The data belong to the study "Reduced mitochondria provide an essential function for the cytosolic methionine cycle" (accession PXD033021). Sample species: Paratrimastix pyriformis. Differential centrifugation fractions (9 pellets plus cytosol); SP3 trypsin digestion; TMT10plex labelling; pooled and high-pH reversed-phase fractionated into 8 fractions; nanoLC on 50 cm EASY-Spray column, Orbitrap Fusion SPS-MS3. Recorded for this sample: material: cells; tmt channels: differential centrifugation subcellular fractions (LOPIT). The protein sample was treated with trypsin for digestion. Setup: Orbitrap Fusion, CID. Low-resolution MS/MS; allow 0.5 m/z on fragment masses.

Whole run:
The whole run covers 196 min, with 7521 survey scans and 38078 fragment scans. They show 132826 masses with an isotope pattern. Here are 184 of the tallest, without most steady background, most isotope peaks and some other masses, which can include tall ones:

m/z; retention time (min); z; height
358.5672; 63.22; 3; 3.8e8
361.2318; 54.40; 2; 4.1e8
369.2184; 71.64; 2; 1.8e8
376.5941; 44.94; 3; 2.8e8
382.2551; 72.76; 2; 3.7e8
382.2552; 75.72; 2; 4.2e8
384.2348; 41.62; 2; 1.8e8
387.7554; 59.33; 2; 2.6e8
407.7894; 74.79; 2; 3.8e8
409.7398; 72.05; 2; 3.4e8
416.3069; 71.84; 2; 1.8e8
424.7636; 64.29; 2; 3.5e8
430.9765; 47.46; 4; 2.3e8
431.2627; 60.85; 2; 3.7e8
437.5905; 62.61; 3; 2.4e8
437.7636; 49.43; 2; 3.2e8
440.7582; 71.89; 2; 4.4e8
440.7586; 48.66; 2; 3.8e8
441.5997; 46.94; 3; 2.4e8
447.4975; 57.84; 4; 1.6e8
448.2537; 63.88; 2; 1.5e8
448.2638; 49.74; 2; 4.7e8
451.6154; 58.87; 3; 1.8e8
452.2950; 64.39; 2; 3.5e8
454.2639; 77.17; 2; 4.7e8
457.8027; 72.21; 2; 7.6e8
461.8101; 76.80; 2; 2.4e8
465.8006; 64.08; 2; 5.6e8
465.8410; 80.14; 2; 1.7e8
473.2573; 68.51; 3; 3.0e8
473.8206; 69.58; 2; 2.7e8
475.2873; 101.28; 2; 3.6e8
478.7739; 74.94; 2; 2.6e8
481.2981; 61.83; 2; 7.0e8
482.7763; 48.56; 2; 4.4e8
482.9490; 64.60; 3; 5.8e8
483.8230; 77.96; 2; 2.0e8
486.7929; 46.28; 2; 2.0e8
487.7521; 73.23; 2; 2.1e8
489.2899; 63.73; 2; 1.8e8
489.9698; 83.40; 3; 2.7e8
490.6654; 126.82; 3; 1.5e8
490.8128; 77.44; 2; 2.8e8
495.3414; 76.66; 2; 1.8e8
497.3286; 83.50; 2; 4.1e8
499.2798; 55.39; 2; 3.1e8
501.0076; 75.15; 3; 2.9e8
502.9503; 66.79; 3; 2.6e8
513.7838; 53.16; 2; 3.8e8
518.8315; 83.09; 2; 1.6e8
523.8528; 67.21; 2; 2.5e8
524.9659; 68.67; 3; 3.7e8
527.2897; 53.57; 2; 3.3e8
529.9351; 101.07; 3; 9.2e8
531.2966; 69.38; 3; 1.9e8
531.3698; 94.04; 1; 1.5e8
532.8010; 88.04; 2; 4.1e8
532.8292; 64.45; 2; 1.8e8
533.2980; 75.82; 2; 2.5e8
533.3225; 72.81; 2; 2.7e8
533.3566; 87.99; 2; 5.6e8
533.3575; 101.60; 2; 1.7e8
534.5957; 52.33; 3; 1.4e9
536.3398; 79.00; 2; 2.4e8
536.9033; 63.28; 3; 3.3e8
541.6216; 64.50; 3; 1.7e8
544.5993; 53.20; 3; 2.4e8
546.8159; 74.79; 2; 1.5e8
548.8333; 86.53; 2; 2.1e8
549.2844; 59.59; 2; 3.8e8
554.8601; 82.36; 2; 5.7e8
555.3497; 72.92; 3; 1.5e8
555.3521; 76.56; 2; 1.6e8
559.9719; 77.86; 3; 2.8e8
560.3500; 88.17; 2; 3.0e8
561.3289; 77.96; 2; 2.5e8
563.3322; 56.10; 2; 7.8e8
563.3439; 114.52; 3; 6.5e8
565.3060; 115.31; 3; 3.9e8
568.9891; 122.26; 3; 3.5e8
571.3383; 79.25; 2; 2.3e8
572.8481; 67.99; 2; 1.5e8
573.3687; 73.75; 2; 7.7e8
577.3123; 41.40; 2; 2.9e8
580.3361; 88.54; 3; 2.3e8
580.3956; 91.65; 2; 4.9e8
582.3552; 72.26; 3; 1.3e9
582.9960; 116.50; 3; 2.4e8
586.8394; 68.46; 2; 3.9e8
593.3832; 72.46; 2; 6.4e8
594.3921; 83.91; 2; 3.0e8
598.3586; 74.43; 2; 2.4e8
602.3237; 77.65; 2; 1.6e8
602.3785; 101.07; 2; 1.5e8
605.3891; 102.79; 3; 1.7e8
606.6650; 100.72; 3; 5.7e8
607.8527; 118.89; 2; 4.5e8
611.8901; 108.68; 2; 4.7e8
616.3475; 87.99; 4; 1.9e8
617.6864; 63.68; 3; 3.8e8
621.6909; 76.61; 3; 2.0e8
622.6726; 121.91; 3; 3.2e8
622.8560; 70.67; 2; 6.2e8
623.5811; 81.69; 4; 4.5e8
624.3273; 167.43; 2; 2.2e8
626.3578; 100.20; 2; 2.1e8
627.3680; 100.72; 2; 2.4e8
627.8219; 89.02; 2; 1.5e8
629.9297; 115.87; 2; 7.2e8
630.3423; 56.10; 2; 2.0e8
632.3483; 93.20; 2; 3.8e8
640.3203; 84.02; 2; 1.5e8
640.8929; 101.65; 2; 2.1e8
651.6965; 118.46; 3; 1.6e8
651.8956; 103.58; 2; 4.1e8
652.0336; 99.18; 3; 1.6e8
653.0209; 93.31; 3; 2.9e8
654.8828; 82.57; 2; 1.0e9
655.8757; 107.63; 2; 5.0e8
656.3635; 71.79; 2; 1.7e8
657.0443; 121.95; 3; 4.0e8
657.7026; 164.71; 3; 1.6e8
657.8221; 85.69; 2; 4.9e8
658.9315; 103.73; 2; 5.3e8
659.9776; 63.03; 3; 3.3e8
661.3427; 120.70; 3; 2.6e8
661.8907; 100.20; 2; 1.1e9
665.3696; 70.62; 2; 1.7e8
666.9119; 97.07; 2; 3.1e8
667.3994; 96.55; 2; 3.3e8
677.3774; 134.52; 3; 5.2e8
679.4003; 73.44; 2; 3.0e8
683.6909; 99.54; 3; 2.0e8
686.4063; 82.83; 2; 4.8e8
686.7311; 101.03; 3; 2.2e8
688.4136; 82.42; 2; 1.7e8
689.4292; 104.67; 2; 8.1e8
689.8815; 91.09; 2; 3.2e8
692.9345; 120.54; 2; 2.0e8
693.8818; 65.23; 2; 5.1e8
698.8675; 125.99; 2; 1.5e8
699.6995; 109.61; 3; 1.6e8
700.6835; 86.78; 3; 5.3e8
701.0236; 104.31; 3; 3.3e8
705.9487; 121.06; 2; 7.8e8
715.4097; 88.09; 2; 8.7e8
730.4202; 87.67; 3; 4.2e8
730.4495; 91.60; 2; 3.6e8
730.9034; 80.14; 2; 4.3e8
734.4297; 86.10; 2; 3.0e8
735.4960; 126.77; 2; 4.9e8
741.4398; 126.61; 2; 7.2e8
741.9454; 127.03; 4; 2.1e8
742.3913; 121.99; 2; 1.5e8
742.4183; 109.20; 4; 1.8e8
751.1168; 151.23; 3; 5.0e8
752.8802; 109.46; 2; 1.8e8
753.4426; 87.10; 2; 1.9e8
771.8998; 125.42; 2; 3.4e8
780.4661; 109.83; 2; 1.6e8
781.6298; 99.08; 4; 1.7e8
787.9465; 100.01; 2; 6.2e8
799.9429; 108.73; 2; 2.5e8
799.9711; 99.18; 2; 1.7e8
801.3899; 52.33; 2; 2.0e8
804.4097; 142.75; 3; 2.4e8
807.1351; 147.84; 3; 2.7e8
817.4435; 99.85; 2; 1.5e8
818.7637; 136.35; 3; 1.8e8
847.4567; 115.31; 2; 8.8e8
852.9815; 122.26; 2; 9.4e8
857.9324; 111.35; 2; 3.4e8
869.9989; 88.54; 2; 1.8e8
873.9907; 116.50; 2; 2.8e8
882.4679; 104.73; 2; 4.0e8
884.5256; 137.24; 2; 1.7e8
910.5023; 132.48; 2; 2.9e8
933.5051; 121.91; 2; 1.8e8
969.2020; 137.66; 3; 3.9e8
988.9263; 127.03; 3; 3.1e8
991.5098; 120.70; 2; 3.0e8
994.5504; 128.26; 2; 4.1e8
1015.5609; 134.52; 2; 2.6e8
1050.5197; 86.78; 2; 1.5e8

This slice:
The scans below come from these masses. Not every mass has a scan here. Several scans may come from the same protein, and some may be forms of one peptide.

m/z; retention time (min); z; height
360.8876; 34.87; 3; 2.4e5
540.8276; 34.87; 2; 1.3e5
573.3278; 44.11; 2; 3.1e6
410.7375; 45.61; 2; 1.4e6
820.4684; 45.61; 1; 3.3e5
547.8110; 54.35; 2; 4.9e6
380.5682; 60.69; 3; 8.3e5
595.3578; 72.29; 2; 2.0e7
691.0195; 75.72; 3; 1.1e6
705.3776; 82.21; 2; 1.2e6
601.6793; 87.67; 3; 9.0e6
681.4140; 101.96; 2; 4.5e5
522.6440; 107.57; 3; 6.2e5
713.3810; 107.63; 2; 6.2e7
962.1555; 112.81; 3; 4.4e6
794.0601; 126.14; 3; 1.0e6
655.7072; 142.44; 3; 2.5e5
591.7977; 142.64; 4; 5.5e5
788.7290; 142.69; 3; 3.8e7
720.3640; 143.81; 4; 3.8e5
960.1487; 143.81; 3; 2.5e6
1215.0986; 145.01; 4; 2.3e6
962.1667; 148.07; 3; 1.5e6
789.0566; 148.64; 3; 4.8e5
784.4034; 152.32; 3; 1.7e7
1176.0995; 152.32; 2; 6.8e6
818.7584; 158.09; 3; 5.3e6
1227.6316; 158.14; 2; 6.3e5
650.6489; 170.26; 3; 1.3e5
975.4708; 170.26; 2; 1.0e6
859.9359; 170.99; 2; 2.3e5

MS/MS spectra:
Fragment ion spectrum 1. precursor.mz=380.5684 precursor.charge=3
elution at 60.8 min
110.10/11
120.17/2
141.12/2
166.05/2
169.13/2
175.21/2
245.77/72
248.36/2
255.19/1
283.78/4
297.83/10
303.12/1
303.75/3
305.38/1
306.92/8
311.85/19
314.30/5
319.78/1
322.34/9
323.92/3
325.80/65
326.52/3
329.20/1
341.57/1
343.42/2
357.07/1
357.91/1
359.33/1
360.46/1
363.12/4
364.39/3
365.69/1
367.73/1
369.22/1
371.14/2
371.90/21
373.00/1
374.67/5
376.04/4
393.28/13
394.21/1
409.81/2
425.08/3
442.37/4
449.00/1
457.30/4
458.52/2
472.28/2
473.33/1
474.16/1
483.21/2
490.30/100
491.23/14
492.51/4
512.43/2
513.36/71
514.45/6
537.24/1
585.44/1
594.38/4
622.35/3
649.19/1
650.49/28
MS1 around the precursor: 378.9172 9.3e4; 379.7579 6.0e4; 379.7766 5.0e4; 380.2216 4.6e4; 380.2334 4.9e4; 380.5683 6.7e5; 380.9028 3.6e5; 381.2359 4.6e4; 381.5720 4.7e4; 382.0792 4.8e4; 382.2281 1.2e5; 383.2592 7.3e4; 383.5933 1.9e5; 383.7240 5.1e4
Assigned peaks:
175.21 → y(1)
322.34 → y(2)
393.28 → y(3)
490.30 → y(4)
245.77 → y(4) 2+
314.30 → y(5) 2+
442.37 → b(2)
513.36 → b(3)
650.49 → b(4)
325.80 → b(4) 2+
110.10 → Imm-H
120.17 → Imm-F
394.21 → y(3) iso1
491.23 → y(4) iso1
514.45 → b(3) iso1
Likeliest peptide: [+229.1629]-VLAHPAFR
Reliability: 99%

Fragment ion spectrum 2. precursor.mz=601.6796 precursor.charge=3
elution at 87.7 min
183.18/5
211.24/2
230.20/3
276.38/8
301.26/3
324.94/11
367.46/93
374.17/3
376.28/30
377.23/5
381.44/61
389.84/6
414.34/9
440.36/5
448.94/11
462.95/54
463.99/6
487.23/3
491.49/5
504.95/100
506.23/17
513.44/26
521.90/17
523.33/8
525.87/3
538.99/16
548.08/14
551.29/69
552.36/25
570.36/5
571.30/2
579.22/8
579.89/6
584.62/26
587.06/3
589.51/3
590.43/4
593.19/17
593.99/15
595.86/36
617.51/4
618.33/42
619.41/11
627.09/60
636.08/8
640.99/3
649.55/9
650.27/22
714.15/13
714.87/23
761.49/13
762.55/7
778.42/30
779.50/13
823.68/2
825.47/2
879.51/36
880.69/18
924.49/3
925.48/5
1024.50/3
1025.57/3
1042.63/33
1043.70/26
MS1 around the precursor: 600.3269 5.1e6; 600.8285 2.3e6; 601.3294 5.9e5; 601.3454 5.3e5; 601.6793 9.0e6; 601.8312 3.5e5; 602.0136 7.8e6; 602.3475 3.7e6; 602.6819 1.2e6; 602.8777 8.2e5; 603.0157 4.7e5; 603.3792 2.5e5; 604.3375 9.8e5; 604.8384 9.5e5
Assigned peaks:
376.28 → y(1)
618.33 → y(3)
778.42 → y(4)
389.84 → y(4) 2+
879.51 → y(5)
440.36 → y(5) 2+
1042.63 → y(6)
521.90 → y(6) 2+
627.09 → y(8) 2+
301.26 → b(1)
414.34 → b(2)
551.29 → b(3)
276.38 → b(3) 2+
324.94 → b(4) 2+
761.49 → b(5)
381.44 → b(5) 2+
924.49 → b(6)
462.95 → b(6) 2+
1025.57 → b(7)
513.44 → b(7) 2+
593.19 → b(8) 2+
650.27 → b(9) 2+
714.87 → b(10) 2+
487.23 → y(2)-H2O
1024.50 → y(6)-H2O
640.99 → b(9)-H2O 2+
523.33 → a(3)
595.86 → precursor-H2O 3+
377.23 → y(1) iso1
552.36 → b(3) iso1
619.41 → y(3) iso1
762.55 → b(5) iso1
779.50 → y(4) iso1
880.69 → y(5) iso1
1043.70 → y(6) iso1
Likeliest peptide: [+229.1629]-ALHPIYTC[+57.0215]LEK[+229.1629]
Reliability: 99%

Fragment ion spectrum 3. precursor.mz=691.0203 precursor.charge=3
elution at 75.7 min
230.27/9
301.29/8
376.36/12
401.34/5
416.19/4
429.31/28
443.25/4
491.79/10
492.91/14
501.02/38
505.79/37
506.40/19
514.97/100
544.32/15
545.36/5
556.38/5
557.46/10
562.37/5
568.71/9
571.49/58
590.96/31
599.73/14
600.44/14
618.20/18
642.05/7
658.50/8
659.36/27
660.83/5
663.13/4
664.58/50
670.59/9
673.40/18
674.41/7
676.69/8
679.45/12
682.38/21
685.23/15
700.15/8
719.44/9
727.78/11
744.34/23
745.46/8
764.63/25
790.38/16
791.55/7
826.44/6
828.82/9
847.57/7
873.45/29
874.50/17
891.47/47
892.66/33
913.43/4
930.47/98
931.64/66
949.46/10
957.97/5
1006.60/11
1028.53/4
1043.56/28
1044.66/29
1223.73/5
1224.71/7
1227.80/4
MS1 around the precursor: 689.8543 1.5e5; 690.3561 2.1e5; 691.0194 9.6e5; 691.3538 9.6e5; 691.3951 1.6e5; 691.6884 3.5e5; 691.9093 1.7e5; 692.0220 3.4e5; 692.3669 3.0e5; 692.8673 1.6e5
Assigned peaks:
416.19 → y(3)
544.32 → y(4)
673.40 → y(5)
744.34 → y(6)
873.45 → y(7)
930.47 → y(8)
1043.56 → y(9)
590.96 → y(10) 2+
727.78 → y(13) 2+
618.20 → b(3)
719.44 → b(4)
790.38 → b(5)
891.47 → b(6)
1028.53 → b(7)
514.97 → b(7) 2+
571.49 → b(8) 2+
599.73 → b(9) 2+
664.58 → b(10) 2+
700.15 → b(11) 2+
764.63 → b(12) 2+
828.82 → b(13) 2+
949.46 → b(15) 2+
913.43 → y(8)-NH3
562.37 → b(8)-H2O 2+
301.29 → a(1)
685.23 → precursor-H2O 3+
545.36 → y(4) iso1
674.41 → y(5) iso1
745.46 → y(6) iso1
791.55 → b(5) iso1
874.50 → y(7) iso1
931.64 → y(8) iso1
Likeliest peptide: [+229.1629]-VC[+57.0215]ETATHLGEAEQQLR
Reliability: 99%

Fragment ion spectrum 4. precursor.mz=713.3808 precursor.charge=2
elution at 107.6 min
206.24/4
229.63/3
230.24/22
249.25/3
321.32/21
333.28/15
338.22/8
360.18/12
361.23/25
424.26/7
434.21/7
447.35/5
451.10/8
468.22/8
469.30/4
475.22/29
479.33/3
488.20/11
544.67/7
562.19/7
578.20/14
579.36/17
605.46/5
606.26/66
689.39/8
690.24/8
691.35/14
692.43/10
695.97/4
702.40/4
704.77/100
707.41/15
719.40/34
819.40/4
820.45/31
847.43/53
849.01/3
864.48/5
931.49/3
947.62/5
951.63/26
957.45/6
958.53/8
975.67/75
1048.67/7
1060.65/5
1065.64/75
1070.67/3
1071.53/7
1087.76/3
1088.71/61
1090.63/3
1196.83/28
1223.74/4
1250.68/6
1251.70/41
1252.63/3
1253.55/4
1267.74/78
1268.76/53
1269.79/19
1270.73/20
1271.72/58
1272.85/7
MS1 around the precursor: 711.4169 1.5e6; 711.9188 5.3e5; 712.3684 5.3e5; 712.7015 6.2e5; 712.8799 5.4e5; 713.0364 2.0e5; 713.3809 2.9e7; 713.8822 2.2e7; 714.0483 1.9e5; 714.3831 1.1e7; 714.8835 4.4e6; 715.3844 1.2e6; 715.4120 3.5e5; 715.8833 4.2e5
Assigned peaks:
338.22 → y(2)
579.36 → y(4)
707.41 → y(5)
820.45 → y(6)
951.63 → y(7)
1065.64 → y(8)
361.23 → b(1)
475.22 → b(2)
606.26 → b(3)
719.40 → b(4)
847.43 → b(5)
975.67 → b(6)
1088.71 → b(7)
1251.70 → b(8)
434.21 → y(3)-NH3
689.39 → y(5)-H2O
702.40 → b(4)-NH3
957.45 → b(6)-H2O
958.53 → b(6)-NH3
1070.67 → b(7)-H2O
1071.53 → b(7)-NH3
333.28 → a(1)
447.35 → a(2)
578.20 → a(3)
691.35 → a(4)
1060.65 → a(7)
1223.74 → a(8)
704.77 → precursor-H2O 2+
1252.63 → b(8) iso1
Likeliest peptide: [+229.1629]-MNMLQQIYR
Reliability: 99%

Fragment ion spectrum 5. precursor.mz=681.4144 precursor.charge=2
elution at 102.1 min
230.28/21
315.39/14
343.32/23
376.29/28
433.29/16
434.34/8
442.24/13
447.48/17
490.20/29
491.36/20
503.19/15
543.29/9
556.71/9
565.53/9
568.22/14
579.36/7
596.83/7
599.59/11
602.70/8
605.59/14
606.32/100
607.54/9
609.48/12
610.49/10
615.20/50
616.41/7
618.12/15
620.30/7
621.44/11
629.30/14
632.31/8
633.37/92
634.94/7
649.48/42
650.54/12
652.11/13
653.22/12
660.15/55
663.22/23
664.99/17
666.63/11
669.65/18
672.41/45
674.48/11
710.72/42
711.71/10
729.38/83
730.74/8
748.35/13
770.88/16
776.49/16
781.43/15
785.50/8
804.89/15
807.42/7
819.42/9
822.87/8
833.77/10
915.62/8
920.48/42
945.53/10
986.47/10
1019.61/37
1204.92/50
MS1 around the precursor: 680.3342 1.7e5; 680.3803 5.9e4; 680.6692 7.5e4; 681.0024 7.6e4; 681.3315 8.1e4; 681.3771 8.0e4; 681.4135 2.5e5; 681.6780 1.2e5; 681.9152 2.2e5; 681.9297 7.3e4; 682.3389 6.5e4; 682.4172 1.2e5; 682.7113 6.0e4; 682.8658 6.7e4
Assigned peaks:
376.29 → y(1)
633.37 → y(3)
748.35 → y(4)
819.42 → y(5)
920.48 → y(6)
1019.61 → y(7)
343.32 → b(1)
442.24 → b(2)
543.29 → b(3)
729.38 → b(5)
915.62 → b(6)
986.47 → b(7)
315.39 → a(1)
672.41 → precursor-H2O 2+
Likeliest peptide: [+229.1629]-IVTADWAK[+229.1629]
Reliability: 99%

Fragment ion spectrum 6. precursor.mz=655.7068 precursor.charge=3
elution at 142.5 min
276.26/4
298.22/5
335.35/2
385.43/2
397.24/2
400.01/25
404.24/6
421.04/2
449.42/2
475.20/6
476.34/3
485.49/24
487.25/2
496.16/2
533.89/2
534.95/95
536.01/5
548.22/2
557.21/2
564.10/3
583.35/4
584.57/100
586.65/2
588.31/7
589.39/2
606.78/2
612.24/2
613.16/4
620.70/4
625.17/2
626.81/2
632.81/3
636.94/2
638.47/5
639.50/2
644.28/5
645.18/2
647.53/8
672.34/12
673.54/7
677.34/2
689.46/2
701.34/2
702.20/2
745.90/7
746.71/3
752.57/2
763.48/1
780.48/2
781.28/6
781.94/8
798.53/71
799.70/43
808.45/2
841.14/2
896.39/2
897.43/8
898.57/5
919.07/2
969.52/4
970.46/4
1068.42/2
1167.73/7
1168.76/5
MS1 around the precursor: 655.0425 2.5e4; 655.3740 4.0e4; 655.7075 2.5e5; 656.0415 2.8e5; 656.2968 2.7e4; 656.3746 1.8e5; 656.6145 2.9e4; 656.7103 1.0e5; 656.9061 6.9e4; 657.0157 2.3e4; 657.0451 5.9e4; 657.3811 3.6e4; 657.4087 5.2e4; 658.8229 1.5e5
Assigned peaks: nothing assigned
Likeliest peptide: unknown

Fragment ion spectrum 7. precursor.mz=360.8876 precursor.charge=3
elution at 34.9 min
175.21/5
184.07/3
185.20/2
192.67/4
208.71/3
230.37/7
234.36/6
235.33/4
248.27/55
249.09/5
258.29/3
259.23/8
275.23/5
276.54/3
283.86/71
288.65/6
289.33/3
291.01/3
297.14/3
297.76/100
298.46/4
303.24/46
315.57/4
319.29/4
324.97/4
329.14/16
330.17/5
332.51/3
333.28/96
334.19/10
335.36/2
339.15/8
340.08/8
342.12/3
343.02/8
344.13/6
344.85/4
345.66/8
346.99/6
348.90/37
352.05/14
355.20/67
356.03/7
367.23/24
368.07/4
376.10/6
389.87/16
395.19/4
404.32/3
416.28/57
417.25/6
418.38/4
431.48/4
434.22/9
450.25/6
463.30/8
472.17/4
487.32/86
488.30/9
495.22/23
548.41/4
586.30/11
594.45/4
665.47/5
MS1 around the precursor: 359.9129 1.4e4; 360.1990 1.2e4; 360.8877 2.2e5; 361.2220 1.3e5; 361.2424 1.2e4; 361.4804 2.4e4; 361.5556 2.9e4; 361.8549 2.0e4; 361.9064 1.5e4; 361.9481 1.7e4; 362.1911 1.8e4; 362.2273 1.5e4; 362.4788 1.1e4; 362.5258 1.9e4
Assigned peaks:
175.21 → y(1)
303.24 → y(3)
416.28 → y(4)
487.32 → y(5)
586.30 → y(6)
367.23 → b(1)
495.22 → b(2)
248.27 → b(2) 2+
594.45 → b(3)
297.76 → b(3) 2+
665.47 → b(4)
333.28 → b(4) 2+
389.87 → b(5) 2+
355.20 → precursor-H2O 3+
368.07 → b(1) iso1
417.25 → y(4) iso1
488.30 → y(5) iso1
Likeliest peptide: [+229.1629]-HQVALGAR
Reliability: 99%

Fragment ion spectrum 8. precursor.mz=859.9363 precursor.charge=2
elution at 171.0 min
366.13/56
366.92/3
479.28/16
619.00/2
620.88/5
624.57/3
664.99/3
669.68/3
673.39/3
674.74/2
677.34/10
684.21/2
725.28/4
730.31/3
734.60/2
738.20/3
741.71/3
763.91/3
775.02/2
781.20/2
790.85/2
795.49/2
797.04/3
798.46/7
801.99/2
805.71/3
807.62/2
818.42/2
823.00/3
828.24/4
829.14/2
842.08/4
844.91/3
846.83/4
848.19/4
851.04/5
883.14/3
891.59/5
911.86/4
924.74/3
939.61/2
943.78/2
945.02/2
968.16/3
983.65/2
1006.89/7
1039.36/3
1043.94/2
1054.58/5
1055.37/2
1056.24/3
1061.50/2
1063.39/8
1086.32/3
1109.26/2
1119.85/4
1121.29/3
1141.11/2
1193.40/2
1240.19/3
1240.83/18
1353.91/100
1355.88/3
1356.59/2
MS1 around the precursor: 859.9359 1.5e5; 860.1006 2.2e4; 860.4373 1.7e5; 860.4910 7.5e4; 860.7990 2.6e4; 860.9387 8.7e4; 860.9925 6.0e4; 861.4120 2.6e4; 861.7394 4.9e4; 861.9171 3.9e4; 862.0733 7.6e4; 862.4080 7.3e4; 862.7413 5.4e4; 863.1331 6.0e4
Assigned peaks:
366.13 → y(3)
479.28 → y(4)
891.59 → b(6)
1054.58 → b(7)
1240.83 → b(8)
1353.91 → b(9)
Likeliest peptide: [+229.1629]-FLADSQYWLPSY
Reliability: 99%

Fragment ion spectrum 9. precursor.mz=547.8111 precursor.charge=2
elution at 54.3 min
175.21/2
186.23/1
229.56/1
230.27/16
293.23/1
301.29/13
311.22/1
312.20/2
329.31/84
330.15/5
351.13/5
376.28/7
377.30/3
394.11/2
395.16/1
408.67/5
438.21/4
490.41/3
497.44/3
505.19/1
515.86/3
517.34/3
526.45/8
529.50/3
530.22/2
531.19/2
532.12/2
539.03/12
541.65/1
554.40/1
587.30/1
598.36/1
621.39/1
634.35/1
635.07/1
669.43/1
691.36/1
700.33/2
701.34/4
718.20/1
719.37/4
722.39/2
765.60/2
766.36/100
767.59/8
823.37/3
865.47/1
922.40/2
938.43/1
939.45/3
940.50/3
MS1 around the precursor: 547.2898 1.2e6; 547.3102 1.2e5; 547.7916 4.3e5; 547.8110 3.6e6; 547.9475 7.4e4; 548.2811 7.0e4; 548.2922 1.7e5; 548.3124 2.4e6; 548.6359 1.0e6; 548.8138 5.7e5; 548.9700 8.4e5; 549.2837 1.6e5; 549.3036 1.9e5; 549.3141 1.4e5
Assigned peaks:
175.21 → y(1)
766.36 → y(8)
497.44 → b(3)
823.37 → b(7)
312.20 → y(3)-NH3
301.29 → a(1)
526.45 → a(4)
329.31 → y(3) or b(1)
539.03 → precursor-H2O 2+
Likeliest peptide: [+229.1629]-VPAGPDGPR
Reliability: 99%

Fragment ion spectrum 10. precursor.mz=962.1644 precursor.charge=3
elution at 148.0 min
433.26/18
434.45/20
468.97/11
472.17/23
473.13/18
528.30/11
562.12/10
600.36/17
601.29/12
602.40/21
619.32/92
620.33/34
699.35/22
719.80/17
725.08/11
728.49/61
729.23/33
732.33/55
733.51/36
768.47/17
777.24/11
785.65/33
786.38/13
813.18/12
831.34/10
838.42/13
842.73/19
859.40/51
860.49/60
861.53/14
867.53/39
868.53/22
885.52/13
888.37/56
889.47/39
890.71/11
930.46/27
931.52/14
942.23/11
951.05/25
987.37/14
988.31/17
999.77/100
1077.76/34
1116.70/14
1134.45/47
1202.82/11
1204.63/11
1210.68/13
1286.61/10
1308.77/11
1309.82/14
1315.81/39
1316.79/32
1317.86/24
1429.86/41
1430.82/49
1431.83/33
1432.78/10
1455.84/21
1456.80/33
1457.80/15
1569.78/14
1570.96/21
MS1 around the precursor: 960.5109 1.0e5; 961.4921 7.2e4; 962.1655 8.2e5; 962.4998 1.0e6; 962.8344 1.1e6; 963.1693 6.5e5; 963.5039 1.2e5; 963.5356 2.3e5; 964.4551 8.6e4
Assigned peaks:
433.26 → y(4)
562.12 → y(5)
619.32 → y(6)
732.33 → y(7)
831.34 → y(8)
888.37 → y(9)
987.37 → y(10)
1455.84 → y(14)
728.49 → y(14) 2+
1569.78 → y(15)
785.65 → y(15) 2+
600.36 → b(3)
699.35 → b(4)
859.40 → b(5)
1202.82 → b(8)
1315.81 → b(9)
1429.86 → b(10)
885.52 → b(13) 2+
620.33 → y(6) iso1
889.47 → y(9) iso1
1316.79 → b(9) iso1
Likeliest peptide: [+229.1629]-QLEVC[+57.0215]VPFLNPNEQVGVIGESGNR
Reliability: 99%

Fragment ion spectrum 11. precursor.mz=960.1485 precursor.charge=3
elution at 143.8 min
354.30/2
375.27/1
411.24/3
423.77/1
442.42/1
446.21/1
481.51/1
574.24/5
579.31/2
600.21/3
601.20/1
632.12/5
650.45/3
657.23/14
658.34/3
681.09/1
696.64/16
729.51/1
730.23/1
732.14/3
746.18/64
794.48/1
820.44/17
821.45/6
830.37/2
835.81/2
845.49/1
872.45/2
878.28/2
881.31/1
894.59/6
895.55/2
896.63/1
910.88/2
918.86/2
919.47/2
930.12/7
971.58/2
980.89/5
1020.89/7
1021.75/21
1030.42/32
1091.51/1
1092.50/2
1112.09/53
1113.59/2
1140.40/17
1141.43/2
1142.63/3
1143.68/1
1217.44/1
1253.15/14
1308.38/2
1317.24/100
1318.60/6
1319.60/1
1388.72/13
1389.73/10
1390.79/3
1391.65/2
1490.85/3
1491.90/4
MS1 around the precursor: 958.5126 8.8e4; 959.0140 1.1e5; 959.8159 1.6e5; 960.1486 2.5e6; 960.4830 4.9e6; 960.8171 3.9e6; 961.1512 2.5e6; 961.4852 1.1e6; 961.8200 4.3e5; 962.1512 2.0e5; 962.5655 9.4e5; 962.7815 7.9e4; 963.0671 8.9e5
Assigned peaks:
600.21 → y(6)
657.23 → y(7)
820.44 → y(8)
919.47 → y(9)
1388.72 → y(14)
442.42 → b(2)
650.45 → b(4)
632.12 → b(9) 2+
696.64 → b(10) 2+
1490.85 → b(11)
746.18 → b(11) 2+
894.59 → b(14) 2+
930.12 → b(15) 2+
1030.42 → b(17) 2+
1140.40 → b(19) 2+
971.58 → b(16)-H2O 2+
601.20 → y(6) iso1
658.34 → y(7) iso1
821.45 → y(8) iso1
1389.73 → y(14) iso1
Likeliest peptide: [+229.1629]-VLHAPVDWDEVPAEATVYGPGAQPM
Reliability: 99%

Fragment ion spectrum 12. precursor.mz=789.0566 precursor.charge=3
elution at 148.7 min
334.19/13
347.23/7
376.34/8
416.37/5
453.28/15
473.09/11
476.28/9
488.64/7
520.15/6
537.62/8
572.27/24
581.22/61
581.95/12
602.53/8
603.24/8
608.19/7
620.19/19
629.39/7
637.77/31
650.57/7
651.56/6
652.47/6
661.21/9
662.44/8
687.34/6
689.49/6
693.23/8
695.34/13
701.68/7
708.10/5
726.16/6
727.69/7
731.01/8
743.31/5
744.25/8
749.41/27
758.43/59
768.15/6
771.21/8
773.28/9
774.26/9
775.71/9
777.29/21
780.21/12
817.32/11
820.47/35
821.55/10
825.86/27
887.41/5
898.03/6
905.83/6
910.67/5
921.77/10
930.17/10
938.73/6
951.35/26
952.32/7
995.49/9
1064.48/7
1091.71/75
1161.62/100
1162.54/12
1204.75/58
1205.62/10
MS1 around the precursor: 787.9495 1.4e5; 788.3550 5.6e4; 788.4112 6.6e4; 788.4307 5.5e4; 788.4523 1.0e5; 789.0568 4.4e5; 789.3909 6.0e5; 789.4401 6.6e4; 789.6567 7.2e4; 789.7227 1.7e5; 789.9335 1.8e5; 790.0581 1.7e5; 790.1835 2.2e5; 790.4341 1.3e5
Assigned peaks:
473.09 → y(3)
620.19 → y(4)
749.41 → y(5)
820.47 → y(6)
951.35 → y(7)
476.28 → y(7) 2+
1064.48 → y(8)
1161.62 → y(9)
581.22 → y(9) 2+
637.77 → y(10) 2+
695.34 → y(11) 2+
731.01 → y(12) 2+
416.37 → b(2)
572.27 → b(4)
629.39 → b(5)
758.43 → b(6)
1091.71 → b(9)
1204.75 → b(10)
708.10 → b(12) 2+
773.28 → b(13) 2+
887.41 → b(7)-H2O
821.55 → y(6) iso1
952.32 → y(7) iso1
1162.54 → y(9) iso1
1205.62 → b(10) iso1
Likeliest peptide: [+229.1629]-SVGVGEFADLPLMAEFC[+57.0215]HR[+0.9840]
Reliability: 80%

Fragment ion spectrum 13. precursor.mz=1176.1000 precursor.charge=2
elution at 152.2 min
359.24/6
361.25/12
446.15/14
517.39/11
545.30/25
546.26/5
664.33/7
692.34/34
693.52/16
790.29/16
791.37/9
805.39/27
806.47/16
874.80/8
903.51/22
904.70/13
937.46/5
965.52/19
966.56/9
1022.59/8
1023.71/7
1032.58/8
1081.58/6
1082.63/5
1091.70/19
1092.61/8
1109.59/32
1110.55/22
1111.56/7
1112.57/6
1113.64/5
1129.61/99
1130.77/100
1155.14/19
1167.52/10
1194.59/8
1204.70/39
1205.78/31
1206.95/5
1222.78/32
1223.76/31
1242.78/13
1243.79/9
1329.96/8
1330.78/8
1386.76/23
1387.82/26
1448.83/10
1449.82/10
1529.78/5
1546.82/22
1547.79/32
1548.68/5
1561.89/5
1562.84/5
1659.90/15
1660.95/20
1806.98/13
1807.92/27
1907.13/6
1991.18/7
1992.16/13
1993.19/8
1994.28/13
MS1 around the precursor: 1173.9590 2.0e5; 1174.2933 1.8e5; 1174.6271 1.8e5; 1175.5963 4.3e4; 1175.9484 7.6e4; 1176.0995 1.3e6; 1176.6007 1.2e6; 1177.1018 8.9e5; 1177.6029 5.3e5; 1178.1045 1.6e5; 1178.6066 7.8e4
Assigned peaks:
361.25 → y(3)
790.29 → y(7)
903.51 → y(8)
1032.58 → y(9)
1129.61 → y(10)
1242.78 → y(11)
1386.76 → y(13)
1546.82 → y(14)
1659.90 → y(15)
1806.98 → y(16)
359.24 → b(1)
446.15 → b(2)
545.30 → b(3)
692.34 → b(4)
805.39 → b(5)
965.52 → b(6)
1022.59 → b(7)
1109.59 → b(8)
1222.78 → b(9)
1448.83 → b(11)
1561.89 → b(12)
1991.18 → b(16)
1529.78 → y(14)-NH3
1091.70 → b(8)-H2O
1204.70 → b(9)-H2O
517.39 → a(3)
664.33 → a(4)
937.46 → a(6)
1081.58 → a(8)
1194.59 → a(9)
546.26 → b(3) iso1
693.52 → b(4) iso1
791.37 → y(7) iso1
806.47 → b(5) iso1
904.70 → y(8) iso1
966.56 → b(6) iso1
1092.61 → b(8)-H2O iso1
1110.55 → b(8) iso1
1205.78 → b(9)-H2O iso1
1223.76 → b(9) iso1
1243.79 → y(11) iso1
1449.82 → b(11) iso1
1562.84 → b(12) iso1
Likeliest peptide: [+229.1629]-ESVFLC[+57.0215]GSIPELGAWDVSR
Reliability: 99%

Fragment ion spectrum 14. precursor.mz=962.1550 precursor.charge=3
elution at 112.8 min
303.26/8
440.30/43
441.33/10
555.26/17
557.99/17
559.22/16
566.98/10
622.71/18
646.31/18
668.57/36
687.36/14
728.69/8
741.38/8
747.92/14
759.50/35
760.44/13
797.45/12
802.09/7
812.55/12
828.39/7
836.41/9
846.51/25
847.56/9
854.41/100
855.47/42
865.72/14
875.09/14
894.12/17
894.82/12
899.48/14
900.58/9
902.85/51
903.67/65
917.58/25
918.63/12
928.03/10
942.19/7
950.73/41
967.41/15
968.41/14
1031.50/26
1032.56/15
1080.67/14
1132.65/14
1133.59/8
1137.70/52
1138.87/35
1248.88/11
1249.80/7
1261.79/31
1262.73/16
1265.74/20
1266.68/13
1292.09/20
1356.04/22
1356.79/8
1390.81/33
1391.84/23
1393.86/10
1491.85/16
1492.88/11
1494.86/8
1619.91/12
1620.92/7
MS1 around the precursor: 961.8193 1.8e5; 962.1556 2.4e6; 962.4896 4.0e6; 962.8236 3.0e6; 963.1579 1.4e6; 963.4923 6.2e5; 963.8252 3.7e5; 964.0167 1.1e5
Assigned peaks:
303.26 → y(2)
440.30 → y(3)
555.26 → y(4)
668.57 → y(5)
797.45 → y(6)
854.41 → y(7)
967.41 → y(8)
1080.67 → y(9)
1137.70 → y(10)
1265.74 → y(11)
1393.86 → y(12)
1494.86 → y(13)
747.92 → y(13) 2+
812.55 → y(14) 2+
646.31 → b(4)
759.50 → b(5)
846.51 → b(6)
917.58 → b(7)
1031.50 → b(8)
1132.65 → b(9)
566.98 → b(9) 2+
1261.79 → b(10)
1390.81 → b(11)
1491.85 → b(12)
1619.91 → b(13)
902.85 → b(15) 2+
1292.09 → b(22) 2+
1356.04 → b(23) 2+
836.41 → y(7)-H2O
828.39 → b(6)-H2O
899.48 → b(7)-H2O
865.72 → b(14)-H2O 2+
894.12 → b(15)-H2O 2+
950.73 → b(16)-H2O 2+
441.33 → y(3) iso1
760.44 → b(5) iso1
847.56 → b(6) iso1
855.47 → y(7) iso1
900.58 → b(7)-H2O iso1
918.63 → b(7) iso1
1032.56 → b(8) iso1
1133.59 → b(9) iso1
1138.87 → y(10) iso1
1262.73 → b(10) iso1
1266.68 → y(11) iso1
1391.84 → b(11) iso1
1492.88 → b(12) iso1
1620.92 → b(13) iso1
Likeliest peptide: [+229.1629]-ESLSLSANTEETQQGILGELDHQR
Reliability: 99%

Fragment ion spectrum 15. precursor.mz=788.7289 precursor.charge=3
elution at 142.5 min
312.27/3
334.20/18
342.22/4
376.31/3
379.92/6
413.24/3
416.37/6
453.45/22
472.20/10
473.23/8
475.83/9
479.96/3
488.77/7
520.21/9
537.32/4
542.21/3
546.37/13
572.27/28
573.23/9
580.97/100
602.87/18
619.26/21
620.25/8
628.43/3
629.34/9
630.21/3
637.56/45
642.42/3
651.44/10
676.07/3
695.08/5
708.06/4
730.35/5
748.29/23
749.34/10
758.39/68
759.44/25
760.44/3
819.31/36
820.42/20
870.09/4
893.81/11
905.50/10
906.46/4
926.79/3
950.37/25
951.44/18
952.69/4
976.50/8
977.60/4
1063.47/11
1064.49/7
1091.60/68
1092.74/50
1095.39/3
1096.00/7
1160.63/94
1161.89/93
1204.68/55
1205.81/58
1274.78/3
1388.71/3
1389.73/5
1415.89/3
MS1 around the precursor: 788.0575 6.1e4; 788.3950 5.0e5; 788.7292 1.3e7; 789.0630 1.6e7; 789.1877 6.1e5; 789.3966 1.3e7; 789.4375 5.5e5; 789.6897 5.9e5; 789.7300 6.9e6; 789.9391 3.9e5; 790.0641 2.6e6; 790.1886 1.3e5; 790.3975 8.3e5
Assigned peaks:
312.27 → y(2)
472.20 → y(3)
619.26 → y(4)
748.29 → y(5)
819.31 → y(6)
950.37 → y(7)
475.83 → y(7) 2+
1063.47 → y(8)
1160.63 → y(9)
580.97 → y(9) 2+
637.56 → y(10) 2+
1388.71 → y(11)
695.08 → y(11) 2+
416.37 → b(2)
629.34 → b(5)
758.39 → b(6)
905.50 → b(7)
453.45 → b(7) 2+
976.50 → b(8)
1091.60 → b(9)
546.37 → b(9) 2+
1204.68 → b(10)
602.87 → b(10) 2+
651.44 → b(11) 2+
708.06 → b(12) 2+
1096.00 → b(18) 2+
628.43 → y(10)-H2O 2+
537.32 → b(9)-H2O 2+
642.42 → b(11)-H2O 2+
620.25 → y(4) iso1
630.21 → b(5) iso1
749.34 → y(5) iso1
759.44 → b(6) iso1
820.42 → y(6) iso1
906.46 → b(7) iso1
951.44 → y(7) iso1
977.60 → b(8) iso1
1064.49 → y(8) iso1
1092.74 → b(9) iso1
Likeliest peptide: [+229.1629]-SVGVGEFADLPLMAEFC[+57.0215]HR
Reliability: 99%

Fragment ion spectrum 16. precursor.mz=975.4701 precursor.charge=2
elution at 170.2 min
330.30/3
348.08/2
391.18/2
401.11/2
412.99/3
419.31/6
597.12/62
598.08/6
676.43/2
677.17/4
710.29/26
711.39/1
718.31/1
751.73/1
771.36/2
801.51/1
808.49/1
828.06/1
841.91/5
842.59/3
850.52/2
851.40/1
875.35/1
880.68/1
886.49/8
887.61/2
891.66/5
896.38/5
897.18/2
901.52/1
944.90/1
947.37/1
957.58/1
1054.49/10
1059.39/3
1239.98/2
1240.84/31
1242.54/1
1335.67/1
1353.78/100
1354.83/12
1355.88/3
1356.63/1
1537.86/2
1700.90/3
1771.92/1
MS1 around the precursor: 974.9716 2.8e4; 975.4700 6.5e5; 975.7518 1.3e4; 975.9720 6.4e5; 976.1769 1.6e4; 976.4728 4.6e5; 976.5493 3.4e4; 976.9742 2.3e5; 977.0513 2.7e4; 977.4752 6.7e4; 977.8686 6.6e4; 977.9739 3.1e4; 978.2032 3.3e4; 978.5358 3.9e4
Compared with scan 8, this peptide measures about 231.07 Da heavier. Shared peaks include that scan's b(6), b(7), b(8) and b(9). Moved by the same mass: scan 8's y(3) to 597.12 (y(5) here), y(4) to 710.29 (y(6) here).
Assigned peaks:
412.99 → y(3)
597.12 → y(5)
710.29 → y(6)
896.38 → y(7)
1059.39 → y(8)
676.43 → b(4)
891.66 → b(6)
1054.49 → b(7)
1240.84 → b(8)
1353.78 → b(9)
1537.86 → b(11)
1700.90 → b(12)
1771.92 → b(13)
1335.67 → b(9)-H2O
598.08 → y(5) iso1
711.39 → y(6) iso1
897.18 → y(7) iso1
1354.83 → b(9) iso1
Likeliest peptide: [+229.1629]-FLADSQYWLPSYAC[+57.0215]
Reliability: 99%

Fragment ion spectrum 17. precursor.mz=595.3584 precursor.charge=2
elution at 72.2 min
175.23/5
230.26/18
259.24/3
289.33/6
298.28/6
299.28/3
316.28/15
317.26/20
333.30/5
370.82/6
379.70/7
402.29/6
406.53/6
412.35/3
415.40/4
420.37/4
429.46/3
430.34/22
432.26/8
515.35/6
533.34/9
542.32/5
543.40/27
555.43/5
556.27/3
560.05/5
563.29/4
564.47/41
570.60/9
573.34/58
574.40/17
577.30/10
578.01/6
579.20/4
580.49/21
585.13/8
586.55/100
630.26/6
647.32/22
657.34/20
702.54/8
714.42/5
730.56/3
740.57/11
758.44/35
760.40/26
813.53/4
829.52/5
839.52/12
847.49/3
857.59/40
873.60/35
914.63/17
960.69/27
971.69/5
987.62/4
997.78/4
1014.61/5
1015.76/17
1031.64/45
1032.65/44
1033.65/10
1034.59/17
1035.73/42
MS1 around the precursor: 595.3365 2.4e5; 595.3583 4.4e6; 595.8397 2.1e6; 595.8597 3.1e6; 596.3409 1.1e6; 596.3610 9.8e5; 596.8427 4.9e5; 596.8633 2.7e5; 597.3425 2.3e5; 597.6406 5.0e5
Assigned peaks:
175.23 → y(1)
333.30 → y(3)
432.26 → y(4)
533.34 → y(5)
647.32 → y(6)
760.40 → y(7)
873.60 → y(8)
317.26 → b(1)
430.34 → b(2)
543.40 → b(3)
657.34 → b(4)
758.44 → b(5)
857.59 → b(6)
914.63 → b(7)
1015.76 → b(8)
259.24 → y(2)-NH3
316.28 → y(3)-NH3
412.35 → b(2)-H2O
740.57 → b(5)-H2O
839.52 → b(6)-H2O
997.78 → b(8)-H2O
289.33 → a(1)
402.29 → a(2)
730.56 → a(5)
987.62 → a(8)
586.55 → precursor-H2O 2+
Likeliest peptide: [+229.1629]-SLINTVGTR
Reliability: 99%

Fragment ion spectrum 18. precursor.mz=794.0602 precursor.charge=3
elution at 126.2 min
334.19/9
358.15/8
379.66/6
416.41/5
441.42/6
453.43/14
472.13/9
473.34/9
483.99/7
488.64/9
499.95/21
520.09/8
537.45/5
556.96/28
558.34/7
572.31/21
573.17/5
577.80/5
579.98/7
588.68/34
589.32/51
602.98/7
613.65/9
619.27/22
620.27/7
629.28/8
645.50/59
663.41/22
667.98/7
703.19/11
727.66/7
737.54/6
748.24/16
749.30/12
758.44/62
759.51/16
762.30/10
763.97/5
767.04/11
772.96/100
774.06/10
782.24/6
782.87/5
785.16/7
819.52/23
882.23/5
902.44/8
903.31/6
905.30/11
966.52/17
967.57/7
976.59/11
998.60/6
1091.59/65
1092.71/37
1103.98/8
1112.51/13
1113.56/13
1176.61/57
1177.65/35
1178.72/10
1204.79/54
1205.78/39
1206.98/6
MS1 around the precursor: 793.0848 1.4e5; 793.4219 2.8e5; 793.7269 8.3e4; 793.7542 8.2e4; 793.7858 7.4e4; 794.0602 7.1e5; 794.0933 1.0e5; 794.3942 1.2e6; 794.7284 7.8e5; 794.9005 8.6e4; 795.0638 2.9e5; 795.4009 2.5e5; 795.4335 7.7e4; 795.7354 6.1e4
Compared with scan 15, the neutral mass is about 15.99 Da heavier. Recurring here: scan 15's b(8), b(9), b(10), b(10) 2+, y(3), y(4), y(5) and y(6). Moved by the same mass, divided by the ion's charge: scan 15's b(18) 2+ to 1103.98, y(7) to 966.52, y(9) to 1176.61, y(9) 2+ to 588.68, y(10) 2+ to 645.50.
Assigned peaks:
472.13 → y(3)
619.27 → y(4)
748.24 → y(5)
819.52 → y(6)
966.52 → y(7)
1176.61 → y(9)
588.68 → y(9) 2+
645.50 → y(10) 2+
703.19 → y(11) 2+
416.41 → b(2)
572.31 → b(4)
629.28 → b(5)
758.44 → b(6)
453.43 → b(7) 2+
976.59 → b(8)
1091.59 → b(9)
1204.79 → b(10)
602.98 → b(10) 2+
1103.98 → b(18) 2+
579.98 → y(9)-H2O 2+
537.45 → b(9)-H2O 2+
905.30 → y(15) 2+ or b(7)
573.17 → b(4) iso1
620.27 → y(4) iso1
759.51 → b(6) iso1
967.57 → y(7) iso1
1092.71 → b(9) iso1
1177.65 → y(9) iso1
1205.78 → b(10) iso1
Likeliest peptide: [+229.1629]-SVGVGEFADLPLM[+15.9949]AEFC[+57.0215]HR
Reliability: 99%

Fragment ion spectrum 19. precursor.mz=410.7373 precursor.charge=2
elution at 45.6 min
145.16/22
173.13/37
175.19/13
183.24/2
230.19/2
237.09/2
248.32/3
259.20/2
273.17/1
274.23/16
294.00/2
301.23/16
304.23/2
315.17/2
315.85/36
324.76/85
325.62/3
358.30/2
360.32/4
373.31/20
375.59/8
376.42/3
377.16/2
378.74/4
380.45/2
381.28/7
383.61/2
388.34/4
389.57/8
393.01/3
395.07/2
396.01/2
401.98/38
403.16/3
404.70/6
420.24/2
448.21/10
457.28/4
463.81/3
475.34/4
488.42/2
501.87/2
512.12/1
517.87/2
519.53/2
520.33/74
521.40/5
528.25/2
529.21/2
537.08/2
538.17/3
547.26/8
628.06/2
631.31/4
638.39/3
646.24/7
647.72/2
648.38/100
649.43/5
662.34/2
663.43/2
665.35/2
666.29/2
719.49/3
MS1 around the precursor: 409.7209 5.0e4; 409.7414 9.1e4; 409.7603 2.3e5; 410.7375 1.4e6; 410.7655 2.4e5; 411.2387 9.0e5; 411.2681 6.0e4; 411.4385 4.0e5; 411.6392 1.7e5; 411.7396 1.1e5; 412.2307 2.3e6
Assigned peaks:
175.19 → y(1)
274.23 → y(2)
373.31 → y(3)
520.33 → y(4)
648.38 → y(5)
324.76 → y(5) 2+
719.49 → y(6)
360.32 → y(6) 2+
173.13 → b(2)
301.23 → b(3)
448.21 → b(4)
547.26 → b(5)
529.21 → b(5)-H2O
145.16 → a(2)
401.98 → precursor-H2O 2+
521.40 → y(4) iso1
649.43 → y(5) iso1
Likeliest peptide: TAQFVVR
Reliability: 99%

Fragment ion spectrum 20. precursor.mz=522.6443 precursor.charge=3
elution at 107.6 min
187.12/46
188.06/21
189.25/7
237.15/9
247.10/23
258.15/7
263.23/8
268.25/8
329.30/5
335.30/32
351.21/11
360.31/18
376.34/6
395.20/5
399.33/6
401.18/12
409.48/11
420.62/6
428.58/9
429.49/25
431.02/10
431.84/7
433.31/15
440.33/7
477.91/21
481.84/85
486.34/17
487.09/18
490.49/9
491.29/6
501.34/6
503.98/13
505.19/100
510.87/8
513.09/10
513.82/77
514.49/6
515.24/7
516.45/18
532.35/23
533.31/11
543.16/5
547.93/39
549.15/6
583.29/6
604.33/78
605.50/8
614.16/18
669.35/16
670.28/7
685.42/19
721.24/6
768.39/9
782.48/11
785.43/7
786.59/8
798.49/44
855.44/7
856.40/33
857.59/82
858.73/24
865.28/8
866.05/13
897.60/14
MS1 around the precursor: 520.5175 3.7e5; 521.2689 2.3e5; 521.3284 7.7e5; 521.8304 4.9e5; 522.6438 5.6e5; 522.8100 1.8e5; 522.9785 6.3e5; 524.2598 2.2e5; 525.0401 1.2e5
Assigned peaks:
401.18 → y(3)
532.35 → y(4)
669.35 → y(5)
335.30 → y(5) 2+
768.39 → y(6)
433.31 → y(7) 2+
481.84 → y(8) 2+
329.30 → b(1)
604.33 → b(4)
798.49 → b(6)
897.60 → b(7)
583.29 → b(9) 2+
440.33 → b(7)-H2O 2+
605.50 → b(4) iso1
670.28 → y(5) iso1
Likeliest peptide: [+229.1629]-VFGAPPVHMILR
Reliability: 99%

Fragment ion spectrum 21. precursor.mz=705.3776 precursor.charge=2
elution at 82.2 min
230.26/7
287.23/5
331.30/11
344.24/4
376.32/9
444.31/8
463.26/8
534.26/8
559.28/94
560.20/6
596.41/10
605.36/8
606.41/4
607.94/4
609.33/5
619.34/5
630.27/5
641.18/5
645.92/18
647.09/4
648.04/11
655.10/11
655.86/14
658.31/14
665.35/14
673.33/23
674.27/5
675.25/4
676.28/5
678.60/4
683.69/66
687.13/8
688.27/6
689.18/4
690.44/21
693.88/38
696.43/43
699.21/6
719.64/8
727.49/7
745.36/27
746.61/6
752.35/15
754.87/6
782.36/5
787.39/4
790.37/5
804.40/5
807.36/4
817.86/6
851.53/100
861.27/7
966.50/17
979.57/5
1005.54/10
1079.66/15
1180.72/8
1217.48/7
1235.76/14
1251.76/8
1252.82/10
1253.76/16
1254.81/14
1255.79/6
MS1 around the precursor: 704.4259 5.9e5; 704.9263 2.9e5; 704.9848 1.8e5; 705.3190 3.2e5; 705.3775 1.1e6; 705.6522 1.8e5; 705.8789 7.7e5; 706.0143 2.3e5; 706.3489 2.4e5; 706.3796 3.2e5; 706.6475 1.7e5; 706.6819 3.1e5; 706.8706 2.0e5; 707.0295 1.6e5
Assigned peaks:
665.35 → y(5)
752.35 → y(6)
851.53 → y(7)
966.50 → y(8)
1079.66 → y(9)
331.30 → b(1)
444.31 → b(2)
559.28 → b(3)
658.31 → b(4)
745.36 → b(5)
1005.54 → b(7)
1235.76 → b(9)
287.23 → y(2)-NH3
727.49 → b(5)-H2O
696.43 → precursor-H2O 2+
560.20 → b(3) iso1
Likeliest peptide: [+229.1629]-TIDVSPYTER
Reliability: 99%

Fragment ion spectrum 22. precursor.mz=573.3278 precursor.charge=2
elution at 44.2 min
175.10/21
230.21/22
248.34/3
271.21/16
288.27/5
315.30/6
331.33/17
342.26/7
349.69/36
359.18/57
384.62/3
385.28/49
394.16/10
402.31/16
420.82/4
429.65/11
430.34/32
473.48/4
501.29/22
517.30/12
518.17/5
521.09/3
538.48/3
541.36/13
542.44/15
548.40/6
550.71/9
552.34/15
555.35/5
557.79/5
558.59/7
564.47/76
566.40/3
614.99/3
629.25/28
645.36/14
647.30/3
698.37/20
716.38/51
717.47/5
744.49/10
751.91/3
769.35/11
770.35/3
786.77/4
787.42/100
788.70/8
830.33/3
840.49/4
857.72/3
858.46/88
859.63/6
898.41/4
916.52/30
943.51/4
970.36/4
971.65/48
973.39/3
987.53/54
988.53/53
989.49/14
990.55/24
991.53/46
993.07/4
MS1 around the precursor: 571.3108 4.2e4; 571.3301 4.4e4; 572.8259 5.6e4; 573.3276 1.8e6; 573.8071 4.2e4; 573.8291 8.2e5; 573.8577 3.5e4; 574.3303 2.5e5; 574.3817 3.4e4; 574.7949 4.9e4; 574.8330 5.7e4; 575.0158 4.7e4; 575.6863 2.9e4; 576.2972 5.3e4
Assigned peaks:
175.10 → y(1)
288.27 → y(2)
517.30 → y(5)
645.36 → y(6)
716.38 → y(7)
787.42 → y(8)
394.16 → y(8) 2+
501.29 → b(3)
629.25 → b(4)
858.46 → b(7)
971.65 → b(8)
271.21 → y(2)-NH3
342.26 → y(3)-NH3
769.35 → b(6)-H2O
840.49 → b(7)-H2O
331.33 → a(1)
402.31 → a(2)
943.51 → a(8)
359.18 → b(1) or y(3)
430.34 → y(4) or b(2)
698.37 → b(5)-H2O or y(7)-H2O
564.47 → precursor-H2O 2+
518.17 → y(5) iso1
717.47 → y(7) iso1
859.63 → b(7) iso1
Likeliest peptide: [+229.1629]-EAAQSAALR
Reliability: 99%

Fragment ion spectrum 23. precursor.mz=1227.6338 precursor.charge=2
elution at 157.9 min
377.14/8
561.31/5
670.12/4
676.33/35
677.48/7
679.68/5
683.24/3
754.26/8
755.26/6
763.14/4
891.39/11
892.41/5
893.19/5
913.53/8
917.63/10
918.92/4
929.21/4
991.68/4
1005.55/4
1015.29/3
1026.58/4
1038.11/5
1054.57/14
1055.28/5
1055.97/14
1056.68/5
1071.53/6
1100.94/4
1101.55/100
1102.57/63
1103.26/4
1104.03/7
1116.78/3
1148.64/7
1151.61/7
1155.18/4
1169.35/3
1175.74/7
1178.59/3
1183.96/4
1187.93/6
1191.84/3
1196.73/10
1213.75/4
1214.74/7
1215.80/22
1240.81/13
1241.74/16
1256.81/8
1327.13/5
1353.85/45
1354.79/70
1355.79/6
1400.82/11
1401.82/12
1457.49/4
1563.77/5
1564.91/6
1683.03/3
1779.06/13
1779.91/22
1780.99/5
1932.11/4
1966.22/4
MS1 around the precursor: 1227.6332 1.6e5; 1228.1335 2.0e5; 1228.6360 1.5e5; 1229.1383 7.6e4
Relative to scan 16, the neutral mass is about 504.33 Da heavier. Shared peaks include that scan's b(4), b(6), b(7), b(8) and b(9). Moved by the same mass: scan 16's y(3) to 917.63 (y(5) here), y(5) to 1101.55 (y(7) here), y(6) to 1214.74 (y(8) here), y(7) to 1400.82 (y(9) here), y(8) to 1563.77 (y(10) here).
Assigned peaks:
683.24 → y(3)
754.26 → y(4)
917.63 → y(5)
1101.55 → y(7)
1214.74 → y(8)
1400.82 → y(9)
1563.77 → y(10)
1779.06 → y(12)
377.14 → b(1)
561.31 → b(3)
676.33 → b(4)
891.39 → b(6)
1054.57 → b(7)
1240.81 → b(8)
1353.85 → b(9)
1932.11 → b(14)
1196.73 → y(8)-H2O
1683.03 → b(12)-H2O
1026.58 → a(7)
677.48 → b(4) iso1
892.41 → b(6) iso1
1102.57 → y(7) iso1
1564.91 → y(10) iso1
Likeliest peptide: [+229.1629]-FLADSQYWLPSYAC[+57.0215]FK[+229.1629]
Reliability: 99%

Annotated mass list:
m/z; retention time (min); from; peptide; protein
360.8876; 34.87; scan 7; [+229.1629]-HQVALGAR; Sfi1 spindle body domain-containing protein (A0ABQ8UW81)
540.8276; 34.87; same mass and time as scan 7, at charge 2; [+229.1629]-HQVALGAR; Sfi1 spindle body domain-containing protein (A0ABQ8UW81)
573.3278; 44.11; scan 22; [+229.1629]-EAAQSAALR; 4-alpha-glucanotransferase (A0ABQ8UTR8)
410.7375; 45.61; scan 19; TAQFVVR; 4-alpha-glucanotransferase (A0ABQ8UTR8)
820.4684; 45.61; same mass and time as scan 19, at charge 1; TAQFVVR; 4-alpha-glucanotransferase (A0ABQ8UTR8)
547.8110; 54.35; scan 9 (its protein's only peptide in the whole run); [+229.1629]-VPAGPDGPR; Zinc finger protein (A0ABQ8UA48) (rests on one peptide)
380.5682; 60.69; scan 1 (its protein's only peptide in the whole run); [+229.1629]-VLAHPAFR; 5-formyltetrahydrofolate cyclo-ligase (A0ABQ8UY11) (rests on one peptide)
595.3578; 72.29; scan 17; [+229.1629]-SLINTVGTR; t-SNARE coiled-coil homology domain-containing protein (A0ABQ8UV71)
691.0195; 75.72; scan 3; [+229.1629]-VC[+57.0215]ETATHLGEAEQQLR; Cep57 centrosome localisation domain-containing protein (A0ABQ8UQZ1)
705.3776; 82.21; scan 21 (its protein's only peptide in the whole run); [+229.1629]-TIDVSPYTER; B30.2/SPRY domain-containing protein (A0ABQ8UJ90) (rests on one peptide)
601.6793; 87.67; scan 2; [+229.1629]-ALHPIYTC[+57.0215]LEK[+229.1629]; 4-alpha-glucanotransferase (A0ABQ8UTR8)
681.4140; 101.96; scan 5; [+229.1629]-IVTADWAK[+229.1629]; Sfi1 spindle body domain-containing protein (A0ABQ8UW81)
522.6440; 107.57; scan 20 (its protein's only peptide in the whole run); [+229.1629]-VFGAPPVHMILR; Serine/threonine-protein phosphatase (A0ABQ8UF97) (rests on one peptide)
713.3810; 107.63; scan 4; [+229.1629]-MNMLQQIYR; 4-alpha-glucanotransferase (A0ABQ8UTR8)
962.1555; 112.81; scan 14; [+229.1629]-ESLSLSANTEETQQGILGELDHQR; t-SNARE coiled-coil homology domain-containing protein (A0ABQ8UV71)
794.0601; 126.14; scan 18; [+229.1629]-SVGVGEFADLPLM[+15.9949]AEFC[+57.0215]HR; 4-alpha-glucanotransferase (A0ABQ8UTR8)
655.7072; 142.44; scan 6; not assigned; -
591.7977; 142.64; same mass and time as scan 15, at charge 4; [+229.1629]-SVGVGEFADLPLMAEFC[+57.0215]HR; 4-alpha-glucanotransferase (A0ABQ8UTR8)
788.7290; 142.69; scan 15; [+229.1629]-SVGVGEFADLPLMAEFC[+57.0215]HR; 4-alpha-glucanotransferase (A0ABQ8UTR8)
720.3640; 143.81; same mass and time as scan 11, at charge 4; [+229.1629]-VLHAPVDWDEVPAEATVYGPGAQPM; 4-alpha-glucanotransferase (A0ABQ8UTR8)
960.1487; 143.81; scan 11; [+229.1629]-VLHAPVDWDEVPAEATVYGPGAQPM; 4-alpha-glucanotransferase (A0ABQ8UTR8)
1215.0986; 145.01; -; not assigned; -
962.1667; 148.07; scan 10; [+229.1629]-QLEVC[+57.0215]VPFLNPNEQVGVIGESGNR; 4-alpha-glucanotransferase (A0ABQ8UTR8)
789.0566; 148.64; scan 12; [+229.1629]-SVGVGEFADLPLMAEFC[+57.0215]HR[+0.9840] (uncertain); 4-alpha-glucanotransferase (A0ABQ8UTR8), if the peptide is right
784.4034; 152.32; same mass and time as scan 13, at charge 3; [+229.1629]-ESVFLC[+57.0215]GSIPELGAWDVSR; 4-alpha-glucanotransferase (A0ABQ8UTR8)
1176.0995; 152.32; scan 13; [+229.1629]-ESVFLC[+57.0215]GSIPELGAWDVSR; 4-alpha-glucanotransferase (A0ABQ8UTR8)
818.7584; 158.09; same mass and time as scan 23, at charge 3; [+229.1629]-FLADSQYWLPSYAC[+57.0215]FK[+229.1629]; 4-alpha-glucanotransferase (A0ABQ8UTR8)
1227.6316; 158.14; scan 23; [+229.1629]-FLADSQYWLPSYAC[+57.0215]FK[+229.1629]; 4-alpha-glucanotransferase (A0ABQ8UTR8)
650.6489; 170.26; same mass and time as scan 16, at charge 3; [+229.1629]-FLADSQYWLPSYAC[+57.0215]; 4-alpha-glucanotransferase (A0ABQ8UTR8)
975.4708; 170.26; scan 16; [+229.1629]-FLADSQYWLPSYAC[+57.0215]; 4-alpha-glucanotransferase (A0ABQ8UTR8)
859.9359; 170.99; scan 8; [+229.1629]-FLADSQYWLPSY; 4-alpha-glucanotransferase (A0ABQ8UTR8)

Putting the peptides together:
- Scans 2, 4, 8, 10, 11, 13, 15, 16, 18, 19, 22 and 23: 11 peptides of 4-alpha-glucanotransferase (PAPYR_1866, A0ABQ8UTR8). These scans cover residues 66-84, 157-165, 189-212, 268-292, 309-315, 345-363, 397-407, 442-450 and 467-482 of its 1027 residues. Scan 12 may belong here too.
- Scans 5 and 7: 2 peptides of Sfi1 spindle body domain-containing protein (PAPYR_740, A0ABQ8UW81). These scans cover residues 784-791 and 2149-2156 of its 4029 residues.
- Scans 14 and 17: 2 peptides of t-SNARE coiled-coil homology domain-containing protein (PAPYR_3298, A0ABQ8UV71). These scans cover residues 51-83 of its 163 residues.